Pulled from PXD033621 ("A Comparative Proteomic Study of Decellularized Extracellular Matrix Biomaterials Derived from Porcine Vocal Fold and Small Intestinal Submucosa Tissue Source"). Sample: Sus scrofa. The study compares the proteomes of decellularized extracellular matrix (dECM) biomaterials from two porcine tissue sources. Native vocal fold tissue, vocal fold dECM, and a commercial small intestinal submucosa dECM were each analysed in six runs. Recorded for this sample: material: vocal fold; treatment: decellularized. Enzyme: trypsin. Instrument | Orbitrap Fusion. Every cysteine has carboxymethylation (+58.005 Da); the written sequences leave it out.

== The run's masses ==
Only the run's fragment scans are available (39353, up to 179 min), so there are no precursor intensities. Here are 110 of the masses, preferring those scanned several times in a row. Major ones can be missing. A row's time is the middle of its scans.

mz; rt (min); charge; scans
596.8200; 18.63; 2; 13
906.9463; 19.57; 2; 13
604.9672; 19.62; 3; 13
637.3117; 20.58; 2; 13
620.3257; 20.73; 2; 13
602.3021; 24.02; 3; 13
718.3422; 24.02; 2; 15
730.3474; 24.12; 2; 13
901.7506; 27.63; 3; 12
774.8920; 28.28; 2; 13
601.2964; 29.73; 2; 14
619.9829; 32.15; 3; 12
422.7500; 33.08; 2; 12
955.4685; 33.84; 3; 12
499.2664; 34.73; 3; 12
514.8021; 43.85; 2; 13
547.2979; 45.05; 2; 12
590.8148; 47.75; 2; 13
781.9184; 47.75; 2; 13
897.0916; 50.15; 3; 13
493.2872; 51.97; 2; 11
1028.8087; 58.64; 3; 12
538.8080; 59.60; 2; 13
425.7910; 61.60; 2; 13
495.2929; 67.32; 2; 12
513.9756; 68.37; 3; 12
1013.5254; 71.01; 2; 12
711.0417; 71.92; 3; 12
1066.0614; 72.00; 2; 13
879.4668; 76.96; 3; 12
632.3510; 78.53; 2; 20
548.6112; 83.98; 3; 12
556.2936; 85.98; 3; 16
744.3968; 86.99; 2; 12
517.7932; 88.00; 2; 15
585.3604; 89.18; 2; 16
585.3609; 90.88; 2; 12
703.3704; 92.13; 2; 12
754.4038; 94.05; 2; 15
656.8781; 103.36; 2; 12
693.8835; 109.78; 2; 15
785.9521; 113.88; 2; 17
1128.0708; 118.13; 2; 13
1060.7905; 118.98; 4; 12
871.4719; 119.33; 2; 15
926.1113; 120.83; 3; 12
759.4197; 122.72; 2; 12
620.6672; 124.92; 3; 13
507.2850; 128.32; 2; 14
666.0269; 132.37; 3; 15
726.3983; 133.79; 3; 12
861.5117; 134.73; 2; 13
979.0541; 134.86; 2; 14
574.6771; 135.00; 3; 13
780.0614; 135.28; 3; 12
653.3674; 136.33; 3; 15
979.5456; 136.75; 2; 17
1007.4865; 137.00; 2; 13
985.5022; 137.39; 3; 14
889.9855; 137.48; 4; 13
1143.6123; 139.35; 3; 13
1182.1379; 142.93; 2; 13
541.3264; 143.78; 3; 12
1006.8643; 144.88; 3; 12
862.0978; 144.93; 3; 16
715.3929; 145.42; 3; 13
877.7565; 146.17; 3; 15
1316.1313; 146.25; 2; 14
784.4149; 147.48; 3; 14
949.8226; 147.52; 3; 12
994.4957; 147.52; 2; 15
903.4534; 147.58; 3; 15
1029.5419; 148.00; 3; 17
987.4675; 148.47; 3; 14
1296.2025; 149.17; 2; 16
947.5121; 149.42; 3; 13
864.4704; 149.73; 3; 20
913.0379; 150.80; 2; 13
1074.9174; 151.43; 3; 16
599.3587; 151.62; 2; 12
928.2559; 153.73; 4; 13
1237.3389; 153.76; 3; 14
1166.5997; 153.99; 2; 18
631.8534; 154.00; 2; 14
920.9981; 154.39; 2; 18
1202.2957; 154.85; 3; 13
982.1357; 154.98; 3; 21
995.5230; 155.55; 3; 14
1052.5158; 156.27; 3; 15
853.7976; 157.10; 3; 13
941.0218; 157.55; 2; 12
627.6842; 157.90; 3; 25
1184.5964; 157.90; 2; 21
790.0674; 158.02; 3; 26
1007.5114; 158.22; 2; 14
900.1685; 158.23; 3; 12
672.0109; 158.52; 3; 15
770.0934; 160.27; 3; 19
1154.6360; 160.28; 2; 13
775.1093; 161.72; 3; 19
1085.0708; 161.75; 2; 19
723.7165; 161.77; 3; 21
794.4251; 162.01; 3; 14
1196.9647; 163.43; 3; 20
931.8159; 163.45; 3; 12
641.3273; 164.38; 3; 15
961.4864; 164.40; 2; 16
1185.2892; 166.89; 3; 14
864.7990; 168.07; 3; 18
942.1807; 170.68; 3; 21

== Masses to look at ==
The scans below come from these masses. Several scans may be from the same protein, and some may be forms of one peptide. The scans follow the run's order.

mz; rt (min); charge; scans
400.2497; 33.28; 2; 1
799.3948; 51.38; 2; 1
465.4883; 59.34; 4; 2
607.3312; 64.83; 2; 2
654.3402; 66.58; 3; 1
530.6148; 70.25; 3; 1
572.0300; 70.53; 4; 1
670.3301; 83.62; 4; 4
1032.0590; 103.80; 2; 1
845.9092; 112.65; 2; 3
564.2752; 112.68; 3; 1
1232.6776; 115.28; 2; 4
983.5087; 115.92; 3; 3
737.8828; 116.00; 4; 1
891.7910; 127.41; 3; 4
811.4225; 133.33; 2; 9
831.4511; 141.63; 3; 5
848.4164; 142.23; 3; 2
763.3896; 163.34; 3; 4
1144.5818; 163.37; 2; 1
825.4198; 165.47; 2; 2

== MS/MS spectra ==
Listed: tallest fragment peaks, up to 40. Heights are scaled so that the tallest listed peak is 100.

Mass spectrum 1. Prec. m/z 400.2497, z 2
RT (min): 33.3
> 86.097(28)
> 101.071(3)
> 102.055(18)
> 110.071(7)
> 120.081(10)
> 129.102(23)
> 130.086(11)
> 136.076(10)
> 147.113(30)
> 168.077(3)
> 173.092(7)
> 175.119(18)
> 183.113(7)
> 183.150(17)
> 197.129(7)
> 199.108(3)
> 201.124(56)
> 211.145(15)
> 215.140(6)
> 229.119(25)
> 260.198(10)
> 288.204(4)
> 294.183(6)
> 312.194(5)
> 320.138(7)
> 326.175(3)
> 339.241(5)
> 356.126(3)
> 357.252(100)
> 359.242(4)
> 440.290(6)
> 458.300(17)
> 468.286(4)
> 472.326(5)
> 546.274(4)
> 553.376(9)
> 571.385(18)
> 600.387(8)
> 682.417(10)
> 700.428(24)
Ions assigned: 86.097 (L/I immonium), 102.055 (E immonium), 129.102 (y1-H2O+), 130.086 (y1-NH3+), 147.113 (y1+), 183.150 (internal PL-CO), 197.129 (internal LT-H2O), 199.108 (internal TP), 201.124 (a2+), 211.145 (internal PL), 215.140 (internal LT), 229.119 (b2+), 260.198 (y2+), 294.183 (internal LTP-H2O), 312.194 (internal LTP), 339.241 (y3-H2O+), 357.252 (y3+), 440.290 (y4-H2O+), 458.300 (y4+), 553.376 (y5-H2O+), 571.385 (y5+), 682.417 (y6-H2O+), 700.428 (y6+)
Top candidate: VELTPLK
Assignment confidence: 0.99
Protein: Titin (A0A480SN35)

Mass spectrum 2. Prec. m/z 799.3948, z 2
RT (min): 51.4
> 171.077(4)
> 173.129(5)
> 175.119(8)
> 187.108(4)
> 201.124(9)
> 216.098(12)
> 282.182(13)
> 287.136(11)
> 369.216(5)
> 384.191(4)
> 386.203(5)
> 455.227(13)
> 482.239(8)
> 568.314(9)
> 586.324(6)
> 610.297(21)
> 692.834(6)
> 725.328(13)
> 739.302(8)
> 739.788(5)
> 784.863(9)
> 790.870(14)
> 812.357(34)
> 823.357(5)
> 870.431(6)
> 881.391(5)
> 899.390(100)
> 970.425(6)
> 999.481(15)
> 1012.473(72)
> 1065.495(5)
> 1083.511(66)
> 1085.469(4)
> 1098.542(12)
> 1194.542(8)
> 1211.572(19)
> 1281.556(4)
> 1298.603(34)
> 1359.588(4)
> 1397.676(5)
Ions assigned: 173.129 (a2+), 175.119 (y1+), 187.108 (internal SV), 201.124 (b2+), 216.098 (internal SQ), 282.182 (b3-H2O+), 287.136 (internal SQA), 369.216 (b4-H2O+), 386.203 (internal VSQA), 482.239 (y4+), 568.314 (b6-H2O+), 586.324 (b6+), 610.297 (y5+), 725.328 (y6+), 812.357 (y7+), 899.390 (y8+), 1012.473 (y9+), 1065.495 (y10-H2O+), 1083.511 (y10+), 1098.542 (b11-H2O+), 1194.542 (y11-NH3+), 1211.572 (y11+), 1298.603 (y12+), 1397.676 (y13+)
Top candidate: LSVSQALSSDQGSYR
Assignment confidence: 0.99
Protein: Prostaglandin F2 receptor negative regulator (A0A8D1GPE4)

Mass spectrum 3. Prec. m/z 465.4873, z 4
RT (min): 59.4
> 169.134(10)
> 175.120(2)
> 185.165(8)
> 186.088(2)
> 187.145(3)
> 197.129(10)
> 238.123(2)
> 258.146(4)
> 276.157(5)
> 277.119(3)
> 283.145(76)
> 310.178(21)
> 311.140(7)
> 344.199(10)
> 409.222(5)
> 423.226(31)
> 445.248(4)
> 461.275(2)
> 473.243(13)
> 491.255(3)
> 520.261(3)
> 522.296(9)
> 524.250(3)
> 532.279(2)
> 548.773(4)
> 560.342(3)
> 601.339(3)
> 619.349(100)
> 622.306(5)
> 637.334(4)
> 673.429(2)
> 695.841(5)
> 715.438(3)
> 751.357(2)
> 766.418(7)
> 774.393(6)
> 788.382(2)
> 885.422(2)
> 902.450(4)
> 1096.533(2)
Ions assigned: 175.120 (y1+), 185.165 (a2+), 409.222 (y3+), 520.261 (y8++), 524.250 (y4+), 548.773 (y9++), 622.306 (y10++), 637.334 (y5+), 695.841 (y11++), 751.357 (y12-NH3++), 774.393 (y6+), 788.382 (y13++), 885.422 (y7-NH3+), 902.450 (y7+), 1096.533 (y9+)
Top candidate: VIAGQFFGHQHLDSFR
Assignment confidence: 0.90
Protein: Acid sphingomyelinase-like phosphodiesterase (A0A480YIE4)
Probably mixed in: YFPVFEK, 2+, precursor 465.24. Ions: 276.157 (y2+), 311.140 (b2+), 423.226 (y3+), 522.296 (y4+), 619.349 (y5+), 766.418 (y6+)

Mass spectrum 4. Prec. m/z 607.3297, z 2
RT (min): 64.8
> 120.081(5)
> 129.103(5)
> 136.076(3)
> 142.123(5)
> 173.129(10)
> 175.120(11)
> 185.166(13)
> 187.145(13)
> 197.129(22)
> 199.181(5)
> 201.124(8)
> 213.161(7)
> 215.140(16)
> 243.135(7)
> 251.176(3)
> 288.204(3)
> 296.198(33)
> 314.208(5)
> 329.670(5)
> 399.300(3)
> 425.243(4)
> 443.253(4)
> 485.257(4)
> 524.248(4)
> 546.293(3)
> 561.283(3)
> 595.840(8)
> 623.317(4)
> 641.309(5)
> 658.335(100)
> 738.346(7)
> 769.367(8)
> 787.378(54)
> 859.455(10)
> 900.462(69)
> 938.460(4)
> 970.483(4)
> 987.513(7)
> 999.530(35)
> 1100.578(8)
Ions assigned: 173.129 (internal TV-CO), 175.120 (y1+), 185.166 (internal VI-CO), 187.145 (a2+), 197.129 (b2-H2O+), 201.124 (internal TV), 213.161 (internal VI), 215.140 (b2+), 243.135 (internal IE), 296.198 (b3-H2O+), 314.208 (b3+), 329.670 (y5++), 443.253 (internal TVIE), 561.283 (y4+), 641.309 (y5-NH3+), 658.335 (y5+), 769.367 (y6-H2O+), 787.378 (y6+), 900.462 (y7+), 999.530 (y8+), 1100.578 (y9+)
Top candidate: LTVIEPAWER
Assignment confidence: 0.99
Protein: Titin (A0A480SN35)

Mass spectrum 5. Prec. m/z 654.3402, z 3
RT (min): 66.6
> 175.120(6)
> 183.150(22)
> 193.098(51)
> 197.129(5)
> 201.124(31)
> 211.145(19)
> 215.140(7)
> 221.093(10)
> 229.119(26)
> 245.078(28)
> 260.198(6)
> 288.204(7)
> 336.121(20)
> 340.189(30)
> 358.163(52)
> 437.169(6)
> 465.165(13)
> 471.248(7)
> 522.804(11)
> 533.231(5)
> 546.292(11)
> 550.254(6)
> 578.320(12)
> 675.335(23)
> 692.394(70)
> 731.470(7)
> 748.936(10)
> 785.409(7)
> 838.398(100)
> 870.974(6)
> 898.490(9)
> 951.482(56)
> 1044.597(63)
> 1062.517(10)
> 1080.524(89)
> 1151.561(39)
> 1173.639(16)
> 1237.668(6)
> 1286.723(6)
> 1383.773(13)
Ions assigned: 193.098 (a2+), 221.093 (b2+), 260.198 (y2+), 336.121 (b3+), 340.189 (internal EIP), 358.163 (internal DEI), 437.169 (a4+), 465.165 (b4+), 522.804 (y9++), 578.320 (y10-H2O++), 692.394 (y12++), 731.470 (y6+), 748.936 (y13++), 870.974 (y15++), 1044.597 (y9+), 1173.639 (y10+), 1286.723 (y11+), 1383.773 (y12+)
Top candidate: GYDEIPLEPTDKTEILK
Assignment confidence: 0.99
Protein: Titin (A0A480SN35)

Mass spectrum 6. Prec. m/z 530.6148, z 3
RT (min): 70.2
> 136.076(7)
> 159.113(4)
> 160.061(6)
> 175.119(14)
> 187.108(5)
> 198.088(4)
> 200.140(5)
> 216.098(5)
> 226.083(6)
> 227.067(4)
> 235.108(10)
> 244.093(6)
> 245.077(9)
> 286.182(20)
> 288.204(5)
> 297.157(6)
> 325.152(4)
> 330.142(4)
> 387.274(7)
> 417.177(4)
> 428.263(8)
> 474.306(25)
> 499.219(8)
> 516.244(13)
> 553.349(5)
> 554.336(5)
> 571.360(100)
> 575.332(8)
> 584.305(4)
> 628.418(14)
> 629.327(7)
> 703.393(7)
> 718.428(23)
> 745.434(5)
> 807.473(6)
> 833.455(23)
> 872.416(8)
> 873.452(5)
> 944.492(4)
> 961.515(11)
Ions assigned: 159.113 (a2+), 175.119 (y1+), 187.108 (b2+), 198.088 (internal SQ-H2O), 216.098 (internal SQ), 244.093 (internal QD), 286.182 (y5++), 288.204 (y2+), 330.142 (internal SQN), 387.274 (y3+), 417.177 (internal SSQN), 474.306 (y4+), 499.219 (b5-NH3+), 516.244 (b5+), 553.349 (y5-H2O+), 554.336 (y5-NH3+), 571.360 (y5+), 629.327 (b6+), 718.428 (y6+), 833.455 (y7+), 872.416 (b8+), 944.492 (y8-NH3+), 961.515 (y8+)
Top candidate: VSSQNIQDFPSVLR
Assignment confidence: 0.99
Protein: Ig mu chain C region (A0A8D0WBN2)

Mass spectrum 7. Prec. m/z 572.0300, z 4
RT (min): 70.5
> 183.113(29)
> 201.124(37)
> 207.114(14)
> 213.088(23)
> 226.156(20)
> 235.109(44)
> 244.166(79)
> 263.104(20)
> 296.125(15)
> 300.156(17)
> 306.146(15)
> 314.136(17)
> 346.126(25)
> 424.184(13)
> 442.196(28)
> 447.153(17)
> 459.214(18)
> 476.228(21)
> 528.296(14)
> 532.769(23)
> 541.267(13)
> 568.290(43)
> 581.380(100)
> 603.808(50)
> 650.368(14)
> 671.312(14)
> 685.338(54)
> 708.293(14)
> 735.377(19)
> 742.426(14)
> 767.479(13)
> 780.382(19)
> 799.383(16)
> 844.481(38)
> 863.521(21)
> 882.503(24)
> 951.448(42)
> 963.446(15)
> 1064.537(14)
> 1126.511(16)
Ions assigned: 201.124 (a2+), 226.156 (y2-H2O+), 244.166 (y2+), 296.125 (internal PDT-H2O), 306.146 (internal YAA), 314.136 (internal PDT), 442.196 (internal PDTQ), 476.228 (y8++), 528.296 (y4+), 532.769 (y9++), 541.267 (internal PDTQV), 568.290 (y10++), 603.808 (y11++), 671.312 (b6-H2O+), 685.338 (y12++), 780.382 (y6+), 951.448 (y8+), 1064.537 (y9+)
Top candidate: EVFPDTQVYAALGNHDFHPK
Assignment confidence: 0.90
Protein: Acid sphingomyelinase-like phosphodiesterase (A0A480YIE4)

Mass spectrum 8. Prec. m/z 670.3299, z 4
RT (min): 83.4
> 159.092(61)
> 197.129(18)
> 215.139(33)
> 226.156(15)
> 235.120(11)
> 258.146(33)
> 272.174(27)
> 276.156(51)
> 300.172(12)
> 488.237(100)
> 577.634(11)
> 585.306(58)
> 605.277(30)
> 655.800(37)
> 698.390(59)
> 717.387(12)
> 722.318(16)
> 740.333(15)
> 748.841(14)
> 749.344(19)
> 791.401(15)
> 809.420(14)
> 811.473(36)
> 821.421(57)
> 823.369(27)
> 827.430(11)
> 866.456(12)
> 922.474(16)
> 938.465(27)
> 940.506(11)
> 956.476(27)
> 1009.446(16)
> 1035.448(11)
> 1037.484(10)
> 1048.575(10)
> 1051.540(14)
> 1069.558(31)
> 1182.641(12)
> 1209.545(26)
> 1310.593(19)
Ions assigned: 159.092 (W immonium), 197.129 (internal VP), 215.139 (a2+), 226.156 (internal PK), 235.120 (internal PH), 258.146 (y2-H2O+), 276.156 (y2+), 300.172 (internal LW), 488.237 (y4+), 585.306 (internal PKPDF), 605.277 (y11++), 655.800 (y12++), 698.390 (internal PKPDFI), 740.333 (y13-NH3++), 748.841 (y13++), 749.344 (y13++ iso1), 791.401 (b7-H2O+), 821.421 (y7+), 922.474 (y8+), 938.465 (b8-H2O+), 956.476 (b8+), 1037.484 (y9+), 1051.540 (b9-H2O+), 1069.558 (b9+), 1182.641 (b10+), 1209.545 (y11+), 1310.593 (y12+)
Top candidate: EIEPKPDFILWTGDDTPHVPDEK
Assignment confidence: 0.90
Protein: Acid sphingomyelinase-like phosphodiesterase (A0A480YIE4)

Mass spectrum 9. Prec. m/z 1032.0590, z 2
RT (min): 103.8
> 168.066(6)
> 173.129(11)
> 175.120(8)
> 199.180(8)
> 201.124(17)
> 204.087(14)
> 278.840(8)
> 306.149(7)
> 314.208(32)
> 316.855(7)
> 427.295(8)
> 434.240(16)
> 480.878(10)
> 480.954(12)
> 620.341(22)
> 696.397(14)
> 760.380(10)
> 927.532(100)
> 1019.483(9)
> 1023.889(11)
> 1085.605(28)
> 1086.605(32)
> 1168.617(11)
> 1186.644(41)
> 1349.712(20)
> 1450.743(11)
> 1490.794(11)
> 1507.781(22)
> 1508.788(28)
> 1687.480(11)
Ions assigned: 173.129 (a2+), 201.124 (b2+), 314.208 (b3+), 427.295 (b4+), 434.240 (y3+), 620.341 (y5+), 696.397 (b7-H2O+), 927.532 (y8+), 1085.605 (y10+), 1086.605 (y10+ iso1), 1186.644 (y11+), 1349.712 (y12+), 1507.781 (y14+), 1508.788 (y14+ iso1)
Top candidate: SLILEGTYTGTPPISVTWK
Assignment confidence: 0.99
Protein: Titin (A0A480SN35)

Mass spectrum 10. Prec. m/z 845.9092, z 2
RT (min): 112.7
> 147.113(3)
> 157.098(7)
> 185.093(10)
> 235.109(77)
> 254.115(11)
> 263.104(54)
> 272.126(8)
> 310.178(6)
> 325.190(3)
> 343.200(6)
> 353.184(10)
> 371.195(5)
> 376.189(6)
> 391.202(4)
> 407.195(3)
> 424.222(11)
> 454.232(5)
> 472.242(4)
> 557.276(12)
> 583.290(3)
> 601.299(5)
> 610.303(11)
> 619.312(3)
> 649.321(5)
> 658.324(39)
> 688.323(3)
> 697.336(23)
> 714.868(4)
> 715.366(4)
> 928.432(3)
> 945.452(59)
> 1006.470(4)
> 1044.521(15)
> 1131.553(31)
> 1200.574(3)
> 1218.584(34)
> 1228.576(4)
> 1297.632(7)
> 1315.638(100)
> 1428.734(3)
Ions assigned: 147.113 (y1+), 157.098 (internal PS-CO), 185.093 (internal PS), 235.109 (a2+), 254.115 (internal PSS-H2O), 263.104 (b2+), 272.126 (internal PSS), 310.178 (y2+), 371.195 (internal PSSV), 376.189 (b3+), 407.195 (y3-NH3+), 424.222 (y3+), 472.242 (internal PSSVT), 557.276 (y9-H2O++), 610.303 (y4+), 619.312 (internal PSSVTF), 649.321 (y11-H2O++), 658.324 (y11++), 697.336 (y5+), 714.868 (y12++), 715.366 (y12++ iso1), 928.432 (y7-NH3+), 945.452 (y7+), 1044.521 (y8+), 1131.553 (y9+), 1200.574 (y10-H2O+), 1218.584 (y10+), 1297.632 (y11-H2O+), 1315.638 (y11+), 1428.734 (y12+)
Top candidate: DFLPSSVTFSWNYK
Assignment confidence: 0.99
Protein: Ig mu chain C region (A0A8D0WBN2)

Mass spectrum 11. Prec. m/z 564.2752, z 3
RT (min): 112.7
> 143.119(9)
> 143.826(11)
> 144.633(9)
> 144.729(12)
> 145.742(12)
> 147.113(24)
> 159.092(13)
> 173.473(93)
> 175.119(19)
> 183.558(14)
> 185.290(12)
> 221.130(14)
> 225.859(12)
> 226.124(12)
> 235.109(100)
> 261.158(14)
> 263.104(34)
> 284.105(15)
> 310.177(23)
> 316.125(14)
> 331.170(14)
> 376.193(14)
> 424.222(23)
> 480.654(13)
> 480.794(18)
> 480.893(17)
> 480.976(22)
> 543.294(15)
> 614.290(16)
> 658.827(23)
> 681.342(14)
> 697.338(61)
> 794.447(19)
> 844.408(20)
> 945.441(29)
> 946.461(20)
Same neutral mass as scan 10, at another charge and at about the same time. Shared peaks include that scan's b2+, b3+, y1+, y2+, y3+, y5+ and y7+.
Ions assigned: 147.113 (y1+), 159.092 (W immonium), 235.109 (a2+), 263.104 (b2+), 310.177 (y2+), 376.193 (b3+), 424.222 (y3+), 697.338 (y5+), 844.408 (y6+), 945.441 (y7+)
Top candidate: DFLPSSVTFSWNYK
Assignment confidence: 0.99
Protein: Ig mu chain C region (A0A8D0WBN2)

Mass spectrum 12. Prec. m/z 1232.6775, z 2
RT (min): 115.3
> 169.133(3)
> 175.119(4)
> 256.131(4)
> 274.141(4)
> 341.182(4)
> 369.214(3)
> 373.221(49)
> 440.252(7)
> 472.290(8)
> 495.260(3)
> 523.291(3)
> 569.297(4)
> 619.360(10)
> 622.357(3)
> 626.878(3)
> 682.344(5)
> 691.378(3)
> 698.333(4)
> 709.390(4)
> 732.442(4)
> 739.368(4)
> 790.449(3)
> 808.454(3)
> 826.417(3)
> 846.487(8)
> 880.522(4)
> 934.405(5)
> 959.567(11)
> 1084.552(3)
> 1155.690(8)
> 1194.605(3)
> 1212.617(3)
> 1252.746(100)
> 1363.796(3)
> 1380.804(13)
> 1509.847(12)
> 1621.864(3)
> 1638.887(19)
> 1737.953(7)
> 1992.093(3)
Ions assigned: 175.119 (y1+), 256.131 (b3-H2O+), 274.141 (b3+), 341.182 (internal SGPV), 369.214 (b4-H2O+), 373.221 (y3+), 472.290 (y4+), 619.360 (y5+), 626.878 (y11++), 682.344 (internal PVVEEQ), 709.390 (b8-H2O+), 732.442 (y6+), 808.454 (b9-H2O+), 846.487 (y7+), 959.567 (y8+), 1084.552 (b11+), 1155.690 (y10+), 1194.605 (b12-H2O+), 1212.617 (b12+), 1252.746 (y11+), 1380.804 (y12+), 1509.847 (y13+), 1621.864 (y14-NH3+), 1638.887 (y14+), 1737.953 (y15+)
Top candidate: SVSISGPVVEEQPPVLNIFVPTR
Assignment confidence: 0.99
Protein: Ig mu chain C region (A0A8D0WBN2)

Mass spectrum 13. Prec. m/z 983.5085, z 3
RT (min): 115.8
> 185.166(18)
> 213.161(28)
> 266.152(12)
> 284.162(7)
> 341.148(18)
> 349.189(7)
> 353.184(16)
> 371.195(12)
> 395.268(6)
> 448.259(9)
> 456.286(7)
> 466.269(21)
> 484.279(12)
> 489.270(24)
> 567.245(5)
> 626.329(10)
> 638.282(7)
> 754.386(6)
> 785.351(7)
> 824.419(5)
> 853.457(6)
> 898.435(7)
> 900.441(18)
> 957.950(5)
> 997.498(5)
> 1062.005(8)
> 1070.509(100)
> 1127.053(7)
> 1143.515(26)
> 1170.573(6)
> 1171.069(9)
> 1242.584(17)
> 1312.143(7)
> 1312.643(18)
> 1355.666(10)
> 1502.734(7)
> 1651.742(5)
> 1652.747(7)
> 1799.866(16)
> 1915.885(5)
Ions assigned: 185.166 (a2+), 213.161 (b2+), 266.152 (internal PSV-H2O), 284.162 (internal PSV), 341.148 (internal PQD), 371.195 (internal PSVS), 484.279 (internal PSVSI), 489.270 (y5+), 567.245 (internal PQDPE), 626.329 (y6+), 638.282 (internal PQDPEA), 754.386 (y7+), 853.457 (y8+), 900.441 (y16++), 957.950 (y17++), 1062.005 (y19-NH3++), 1070.509 (y19++), 1127.053 (y20++), 1143.515 (y10+), 1170.573 (y21++), 1171.069 (y21++ iso1), 1242.584 (y11+), 1312.143 (y24++), 1312.643 (y24++ iso1), 1355.666 (y12+), 1502.734 (y13+), 1799.866 (y16+)
Top candidate: VLLPSVSIPQDPEAFLVCEVQHPSGTK
Assignment confidence: 0.99
Protein: Ig mu chain C region (A0A8D0WBN2)

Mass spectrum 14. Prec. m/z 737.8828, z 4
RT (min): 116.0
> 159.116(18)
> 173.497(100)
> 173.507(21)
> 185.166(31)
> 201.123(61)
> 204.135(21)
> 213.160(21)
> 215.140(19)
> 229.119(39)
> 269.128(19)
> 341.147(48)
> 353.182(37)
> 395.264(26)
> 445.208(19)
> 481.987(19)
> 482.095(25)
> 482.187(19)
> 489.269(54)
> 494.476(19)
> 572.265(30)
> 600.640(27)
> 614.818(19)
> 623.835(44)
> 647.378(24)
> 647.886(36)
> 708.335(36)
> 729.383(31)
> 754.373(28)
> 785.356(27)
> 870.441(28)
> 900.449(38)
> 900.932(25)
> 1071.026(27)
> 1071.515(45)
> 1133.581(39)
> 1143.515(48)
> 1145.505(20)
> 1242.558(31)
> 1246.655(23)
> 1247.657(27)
Same neutral mass as scan 13, in a different charge state and at about the same time. The peaks in common include that scan's b2+, y5+, y7+, y10+, y11+ and y16++.
Ions assigned: 185.166 (a2+), 213.160 (b2+), 341.147 (internal PQD), 445.208 (internal PEAF), 489.269 (y5+), 572.265 (y10++), 754.373 (y7+), 900.449 (y16++), 1143.515 (y10+), 1242.558 (y11+)
Top candidate: VLLPSVSIPQDPEAFLVCEVQHPSGTK
Assignment confidence: 0.60
Protein: Ig mu chain C region (A0A8D0WBN2), if the peptide is right

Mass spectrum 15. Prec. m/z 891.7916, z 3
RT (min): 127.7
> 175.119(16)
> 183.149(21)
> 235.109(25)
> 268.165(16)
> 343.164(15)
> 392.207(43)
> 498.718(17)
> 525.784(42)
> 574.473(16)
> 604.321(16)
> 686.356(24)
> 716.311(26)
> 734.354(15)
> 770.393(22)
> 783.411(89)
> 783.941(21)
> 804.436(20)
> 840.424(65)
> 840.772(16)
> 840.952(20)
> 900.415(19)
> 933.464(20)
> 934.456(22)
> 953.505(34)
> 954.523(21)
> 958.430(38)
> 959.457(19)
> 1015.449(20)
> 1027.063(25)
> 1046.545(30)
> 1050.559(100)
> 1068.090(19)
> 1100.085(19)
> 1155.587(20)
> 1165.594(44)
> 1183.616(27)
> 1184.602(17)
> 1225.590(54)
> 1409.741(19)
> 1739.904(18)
Ions assigned: 175.119 (y1+), 268.165 (internal IGP), 392.207 (y7++), 525.784 (y10++), 686.356 (y6+), 716.311 (b7+), 783.411 (y7+), 840.424 (y8+), 953.505 (y9+), 958.430 (b9+), 1015.449 (b10+), 1050.559 (y10+), 1165.594 (y11+), 1225.590 (b12+), 1409.741 (b14+)
Top candidate: FGCGPPVEIGPILAVDPLGPPTSPER
Assignment confidence: 0.90
Protein: Titin (A0A480SN35)

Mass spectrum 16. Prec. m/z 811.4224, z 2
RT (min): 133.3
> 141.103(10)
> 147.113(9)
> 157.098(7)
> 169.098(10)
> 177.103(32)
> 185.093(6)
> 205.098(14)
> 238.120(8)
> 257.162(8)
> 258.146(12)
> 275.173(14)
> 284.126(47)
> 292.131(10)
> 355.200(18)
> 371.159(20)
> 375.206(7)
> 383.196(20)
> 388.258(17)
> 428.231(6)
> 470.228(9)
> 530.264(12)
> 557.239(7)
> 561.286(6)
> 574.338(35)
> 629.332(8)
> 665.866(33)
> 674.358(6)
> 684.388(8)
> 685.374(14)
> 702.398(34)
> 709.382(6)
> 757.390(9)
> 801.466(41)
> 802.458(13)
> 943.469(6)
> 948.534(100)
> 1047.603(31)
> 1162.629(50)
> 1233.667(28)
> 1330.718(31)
Ions assigned: 141.103 (internal PA-CO), 147.113 (y1+), 157.098 (internal SP-CO), 169.098 (internal PA), 177.103 (a2+), 185.093 (internal SP), 205.098 (b2+), 257.162 (y2-H2O+), 258.146 (y2-NH3+), 275.173 (y2+), 284.126 (internal PAD), 292.131 (b3+), 371.159 (internal SPAD), 375.206 (internal FVQ), 383.196 (internal PADV), 388.258 (y3+), 428.231 (internal QWL), 530.264 (internal PADVF), 557.239 (b6-H2O+), 561.286 (internal FVQW), 574.338 (y4+), 629.332 (internal PADVFV), 665.866 (y11++), 685.374 (y5-NH3+), 702.398 (y5+), 709.382 (y12++), 801.466 (y6+), 948.534 (y7+), 1047.603 (y8+), 1162.629 (y9+), 1233.667 (y10+), 1330.718 (y11+)
Top candidate: GFSPADVFVQWLQK
Assignment confidence: 0.99
Protein: Ig mu chain C region (A0A8D0WBN2)

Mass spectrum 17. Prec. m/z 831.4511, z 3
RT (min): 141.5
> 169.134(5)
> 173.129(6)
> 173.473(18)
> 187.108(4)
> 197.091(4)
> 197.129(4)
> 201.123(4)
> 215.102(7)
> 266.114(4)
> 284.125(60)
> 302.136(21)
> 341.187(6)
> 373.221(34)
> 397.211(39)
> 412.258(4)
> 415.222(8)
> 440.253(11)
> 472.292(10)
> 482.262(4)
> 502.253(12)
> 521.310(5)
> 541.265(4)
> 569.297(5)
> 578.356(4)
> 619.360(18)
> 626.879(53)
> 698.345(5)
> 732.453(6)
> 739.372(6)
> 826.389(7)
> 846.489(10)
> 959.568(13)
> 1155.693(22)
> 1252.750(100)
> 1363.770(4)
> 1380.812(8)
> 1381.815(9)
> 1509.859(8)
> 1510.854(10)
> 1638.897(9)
Relative to scan 12, the neutral mass is about 27.99 Da heavier. Recurring here: that scan's y7+, y8+, y10+, y11+, y11++, y12+, y13+ and y14+. Shifted by that mass: scan 12's b3+ to 302.136.
Ions assigned: 169.134 (internal PV-CO), 173.129 (internal SI-CO), 187.108 (a2+), 197.091 (b2-H2O+), 197.129 (internal PV), 201.123 (internal SI), 215.102 (b2+), 284.125 (b3-H2O+), 302.136 (b3+), 341.187 (internal SGPV), 373.221 (y3+), 397.211 (b4-H2O+), 415.222 (b4+), 472.292 (y4+), 502.253 (b5+), 521.310 (y9-NH3++), 541.265 (b6-H2O+), 578.356 (y10++), 619.360 (y5+), 626.879 (y11++), 732.453 (y6+), 846.489 (y7+), 959.568 (y8+), 1155.693 (y10+), 1252.750 (y11+), 1363.770 (y12-NH3+), 1380.812 (y12+), 1381.815 (y12+ iso1), 1509.859 (y13+), 1510.854 (y13+ iso1), 1638.897 (y14+)
Top candidate: (fo)-SVSISGPVVEEQPPVLNIFVPTR
Assignment confidence: 0.85
Protein: Ig mu chain C region (A0A8D0WBN2)

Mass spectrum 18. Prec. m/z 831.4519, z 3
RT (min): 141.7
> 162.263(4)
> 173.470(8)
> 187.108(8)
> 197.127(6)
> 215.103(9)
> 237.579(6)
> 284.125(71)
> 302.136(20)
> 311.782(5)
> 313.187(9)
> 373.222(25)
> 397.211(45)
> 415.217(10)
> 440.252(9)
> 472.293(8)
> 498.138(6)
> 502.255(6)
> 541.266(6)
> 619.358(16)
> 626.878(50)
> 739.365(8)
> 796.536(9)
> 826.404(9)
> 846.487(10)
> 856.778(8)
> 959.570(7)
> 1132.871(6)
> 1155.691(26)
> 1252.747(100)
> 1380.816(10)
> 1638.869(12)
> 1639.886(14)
The same precursor as scan 17 and at about the same time. The peaks in common include scan 17's y4+, y5+, y7+, y8+, y10+, y11+, y11++ and y12+.
Ions assigned: 187.108 (a2+), 215.103 (b2+), 284.125 (b3-H2O+), 302.136 (b3+), 373.222 (y3+), 397.211 (b4-H2O+), 415.217 (b4+), 472.293 (y4+), 502.255 (b5+), 541.266 (b6-H2O+), 619.358 (y5+), 626.878 (y11++), 846.487 (y7+), 959.570 (y8+), 1155.691 (y10+), 1252.747 (y11+), 1380.816 (y12+)
Top candidate: (fo)-SVSISGPVVEEQPPVLNIFVPTR
Assignment confidence: 0.80
Other possibilities: S(fo)VSISGPVVEEQPPVLNIFVPTR (prob. 0.05)
The fragments leave the site open.
Protein: Ig mu chain C region (A0A8D0WBN2)

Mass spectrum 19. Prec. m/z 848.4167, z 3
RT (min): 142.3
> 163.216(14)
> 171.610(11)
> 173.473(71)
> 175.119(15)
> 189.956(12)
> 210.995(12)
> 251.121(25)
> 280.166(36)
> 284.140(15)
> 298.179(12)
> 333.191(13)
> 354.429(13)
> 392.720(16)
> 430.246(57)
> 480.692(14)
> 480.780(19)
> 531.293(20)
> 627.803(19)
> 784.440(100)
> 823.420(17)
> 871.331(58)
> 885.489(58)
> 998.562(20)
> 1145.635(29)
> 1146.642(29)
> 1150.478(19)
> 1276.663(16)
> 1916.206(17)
Ions assigned: 251.121 (a2+), 280.166 (internal PIS-H2O), 284.140 (internal PW), 298.179 (internal PIS), 333.191 (y2+), 392.720 (y7++), 430.246 (y3+), 531.293 (y4+), 784.440 (y7+), 871.331 (b8+), 885.489 (y8+), 998.562 (y9+), 1145.635 (y10+), 1146.642 (y10+ iso1), 1150.478 (b11-H2O+), 1276.663 (y11+)
Top candidate: MFYDDAGAPISVMFLTPGVTPWK
Assignment confidence: 0.90
Protein: Acid sphingomyelinase-like phosphodiesterase (A0A480YIE4)

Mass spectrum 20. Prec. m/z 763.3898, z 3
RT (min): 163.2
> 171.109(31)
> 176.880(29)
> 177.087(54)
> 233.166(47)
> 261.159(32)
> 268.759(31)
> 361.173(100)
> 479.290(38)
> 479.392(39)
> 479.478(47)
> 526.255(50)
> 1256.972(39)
Ions assigned: 177.087 (y2+), 233.166 (a2+), 261.159 (b2+), 361.173 (y4+), 526.255 (internal PDIEA)
Top candidate: FLTIDIEPDIEALLSQEPSSA
Assignment confidence: 0.60
Protein: Glutathione peroxidase 1 (GPX1, Q8MJ14), if the peptide is right

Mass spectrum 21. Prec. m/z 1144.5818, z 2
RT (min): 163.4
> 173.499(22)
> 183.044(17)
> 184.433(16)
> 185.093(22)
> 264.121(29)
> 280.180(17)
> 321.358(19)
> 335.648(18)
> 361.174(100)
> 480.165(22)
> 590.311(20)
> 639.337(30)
Ions assigned: 185.093 (internal PS), 264.121 (y3+), 361.174 (y4+), 590.311 (b5+), 639.337 (internal PDIEAL)
Top candidate: FLTIDIEPDIEALLSQEPSSA
Assignment confidence: 0.60
Protein: Glutathione peroxidase 1 (GPX1, Q8MJ14), if the peptide is right

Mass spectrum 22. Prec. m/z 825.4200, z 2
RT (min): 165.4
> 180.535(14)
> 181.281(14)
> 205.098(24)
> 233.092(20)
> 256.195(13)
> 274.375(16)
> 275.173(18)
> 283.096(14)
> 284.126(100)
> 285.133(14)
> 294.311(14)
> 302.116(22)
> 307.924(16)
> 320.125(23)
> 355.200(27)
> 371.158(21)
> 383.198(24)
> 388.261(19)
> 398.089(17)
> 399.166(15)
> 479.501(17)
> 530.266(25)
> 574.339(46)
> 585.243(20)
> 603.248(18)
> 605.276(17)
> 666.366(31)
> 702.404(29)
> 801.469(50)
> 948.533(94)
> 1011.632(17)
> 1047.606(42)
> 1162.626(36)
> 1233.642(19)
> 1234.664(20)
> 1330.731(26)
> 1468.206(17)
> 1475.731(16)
Compared with scan 16, the neutral mass is about 28.00 Da heavier. The peaks in common include that scan's y4+, y5+, y6+, y7+, y8+, y9+, y10+ and y11+. Shifted by that mass: scan 16's b2+ to 233.092, b3+ to 320.125.
Ions assigned: 205.098 (a2+), 233.092 (b2+), 275.173 (y2+), 284.126 (internal PAD), 302.116 (b3-H2O+), 320.125 (b3+), 371.158 (internal SPAD), 383.198 (internal PADV), 388.261 (y3+), 399.166 (b4-H2O+), 530.266 (internal PADVF), 574.339 (y4+), 585.243 (b6-H2O+), 603.248 (b6+), 702.404 (y5+), 801.469 (y6+), 948.533 (y7+), 1047.606 (y8+), 1162.626 (y9+), 1233.642 (y10+), 1330.731 (y11+)
Top candidate: (fo)-GFSPADVFVQWLQK
Assignment confidence: 0.75
Other possibilities: GFS(fo)PADVFVQWLQK (prob. 0.15)
The fragments leave the site open.
Protein: Ig mu chain C region (A0A8D0WBN2)

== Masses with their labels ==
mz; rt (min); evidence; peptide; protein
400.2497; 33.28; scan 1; VELTPLK; Titin (A0A480SN35)
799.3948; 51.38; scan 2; LSVSQALSSDQGSYR; Prostaglandin F2 receptor negative regulator (A0A8D1GPE4)
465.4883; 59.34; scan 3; VIAGQFFGHQHLDSFR; Acid sphingomyelinase-like phosphodiesterase (A0A480YIE4)
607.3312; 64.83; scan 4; LTVIEPAWER; Titin (A0A480SN35)
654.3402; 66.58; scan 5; GYDEIPLEPTDKTEILK; Titin (A0A480SN35)
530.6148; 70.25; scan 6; VSSQNIQDFPSVLR; Ig mu chain C region (A0A8D0WBN2)
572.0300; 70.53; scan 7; EVFPDTQVYAALGNHDFHPK; Acid sphingomyelinase-like phosphodiesterase (A0A480YIE4)
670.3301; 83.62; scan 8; EIEPKPDFILWTGDDTPHVPDEK; Acid sphingomyelinase-like phosphodiesterase (A0A480YIE4)
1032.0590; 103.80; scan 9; SLILEGTYTGTPPISVTWK; Titin (A0A480SN35)
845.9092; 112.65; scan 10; DFLPSSVTFSWNYK; Ig mu chain C region (A0A8D0WBN2)
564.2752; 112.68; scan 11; DFLPSSVTFSWNYK; Ig mu chain C region (A0A8D0WBN2)
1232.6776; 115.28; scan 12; SVSISGPVVEEQPPVLNIFVPTR; Ig mu chain C region (A0A8D0WBN2)
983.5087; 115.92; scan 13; VLLPSVSIPQDPEAFLVCEVQHPSGTK; Ig mu chain C region (A0A8D0WBN2)
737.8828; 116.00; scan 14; VLLPSVSIPQDPEAFLVCEVQHPSGTK (uncertain); Ig mu chain C region (A0A8D0WBN2), if the peptide is right
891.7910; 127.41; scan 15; FGCGPPVEIGPILAVDPLGPPTSPER; Titin (A0A480SN35)
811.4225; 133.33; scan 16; GFSPADVFVQWLQK; Ig mu chain C region (A0A8D0WBN2)
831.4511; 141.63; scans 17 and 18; (fo)-SVSISGPVVEEQPPVLNIFVPTR; Ig mu chain C region (A0A8D0WBN2)
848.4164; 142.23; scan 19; MFYDDAGAPISVMFLTPGVTPWK; Acid sphingomyelinase-like phosphodiesterase (A0A480YIE4)
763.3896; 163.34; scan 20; FLTIDIEPDIEALLSQEPSSA (uncertain); GPX1, if the peptide is right
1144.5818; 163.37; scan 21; FLTIDIEPDIEALLSQEPSSA (uncertain); GPX1, if the peptide is right
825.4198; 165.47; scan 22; (fo)-GFSPADVFVQWLQK (site uncertain); Ig mu chain C region (A0A8D0WBN2)

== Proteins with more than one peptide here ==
- Scans 1, 4, 5, 9 and 15: 5 peptides of Titin (A0A480SN35). These scans cover residues 3351-3369, 4207-4216, 5744-5750, 6116-6132 and 10050-10075 of its 28113 residues.
- Scans 3, 7, 8 and 19: 4 peptides of Acid sphingomyelinase-like phosphodiesterase (A0A480YIE4). These scans cover residues 96-118, 137-156 and 285-323 of its 473 residues.
- Scans 6, 10, 11, 12, 13, 16, 17, 18 and 22: 5 peptides of Ig mu chain C region (A0A8D0WBN2). These scans cover residues 217-230, 235-248, 258-307 and 541-554 of its 662 residues. Scan 14 may belong here too.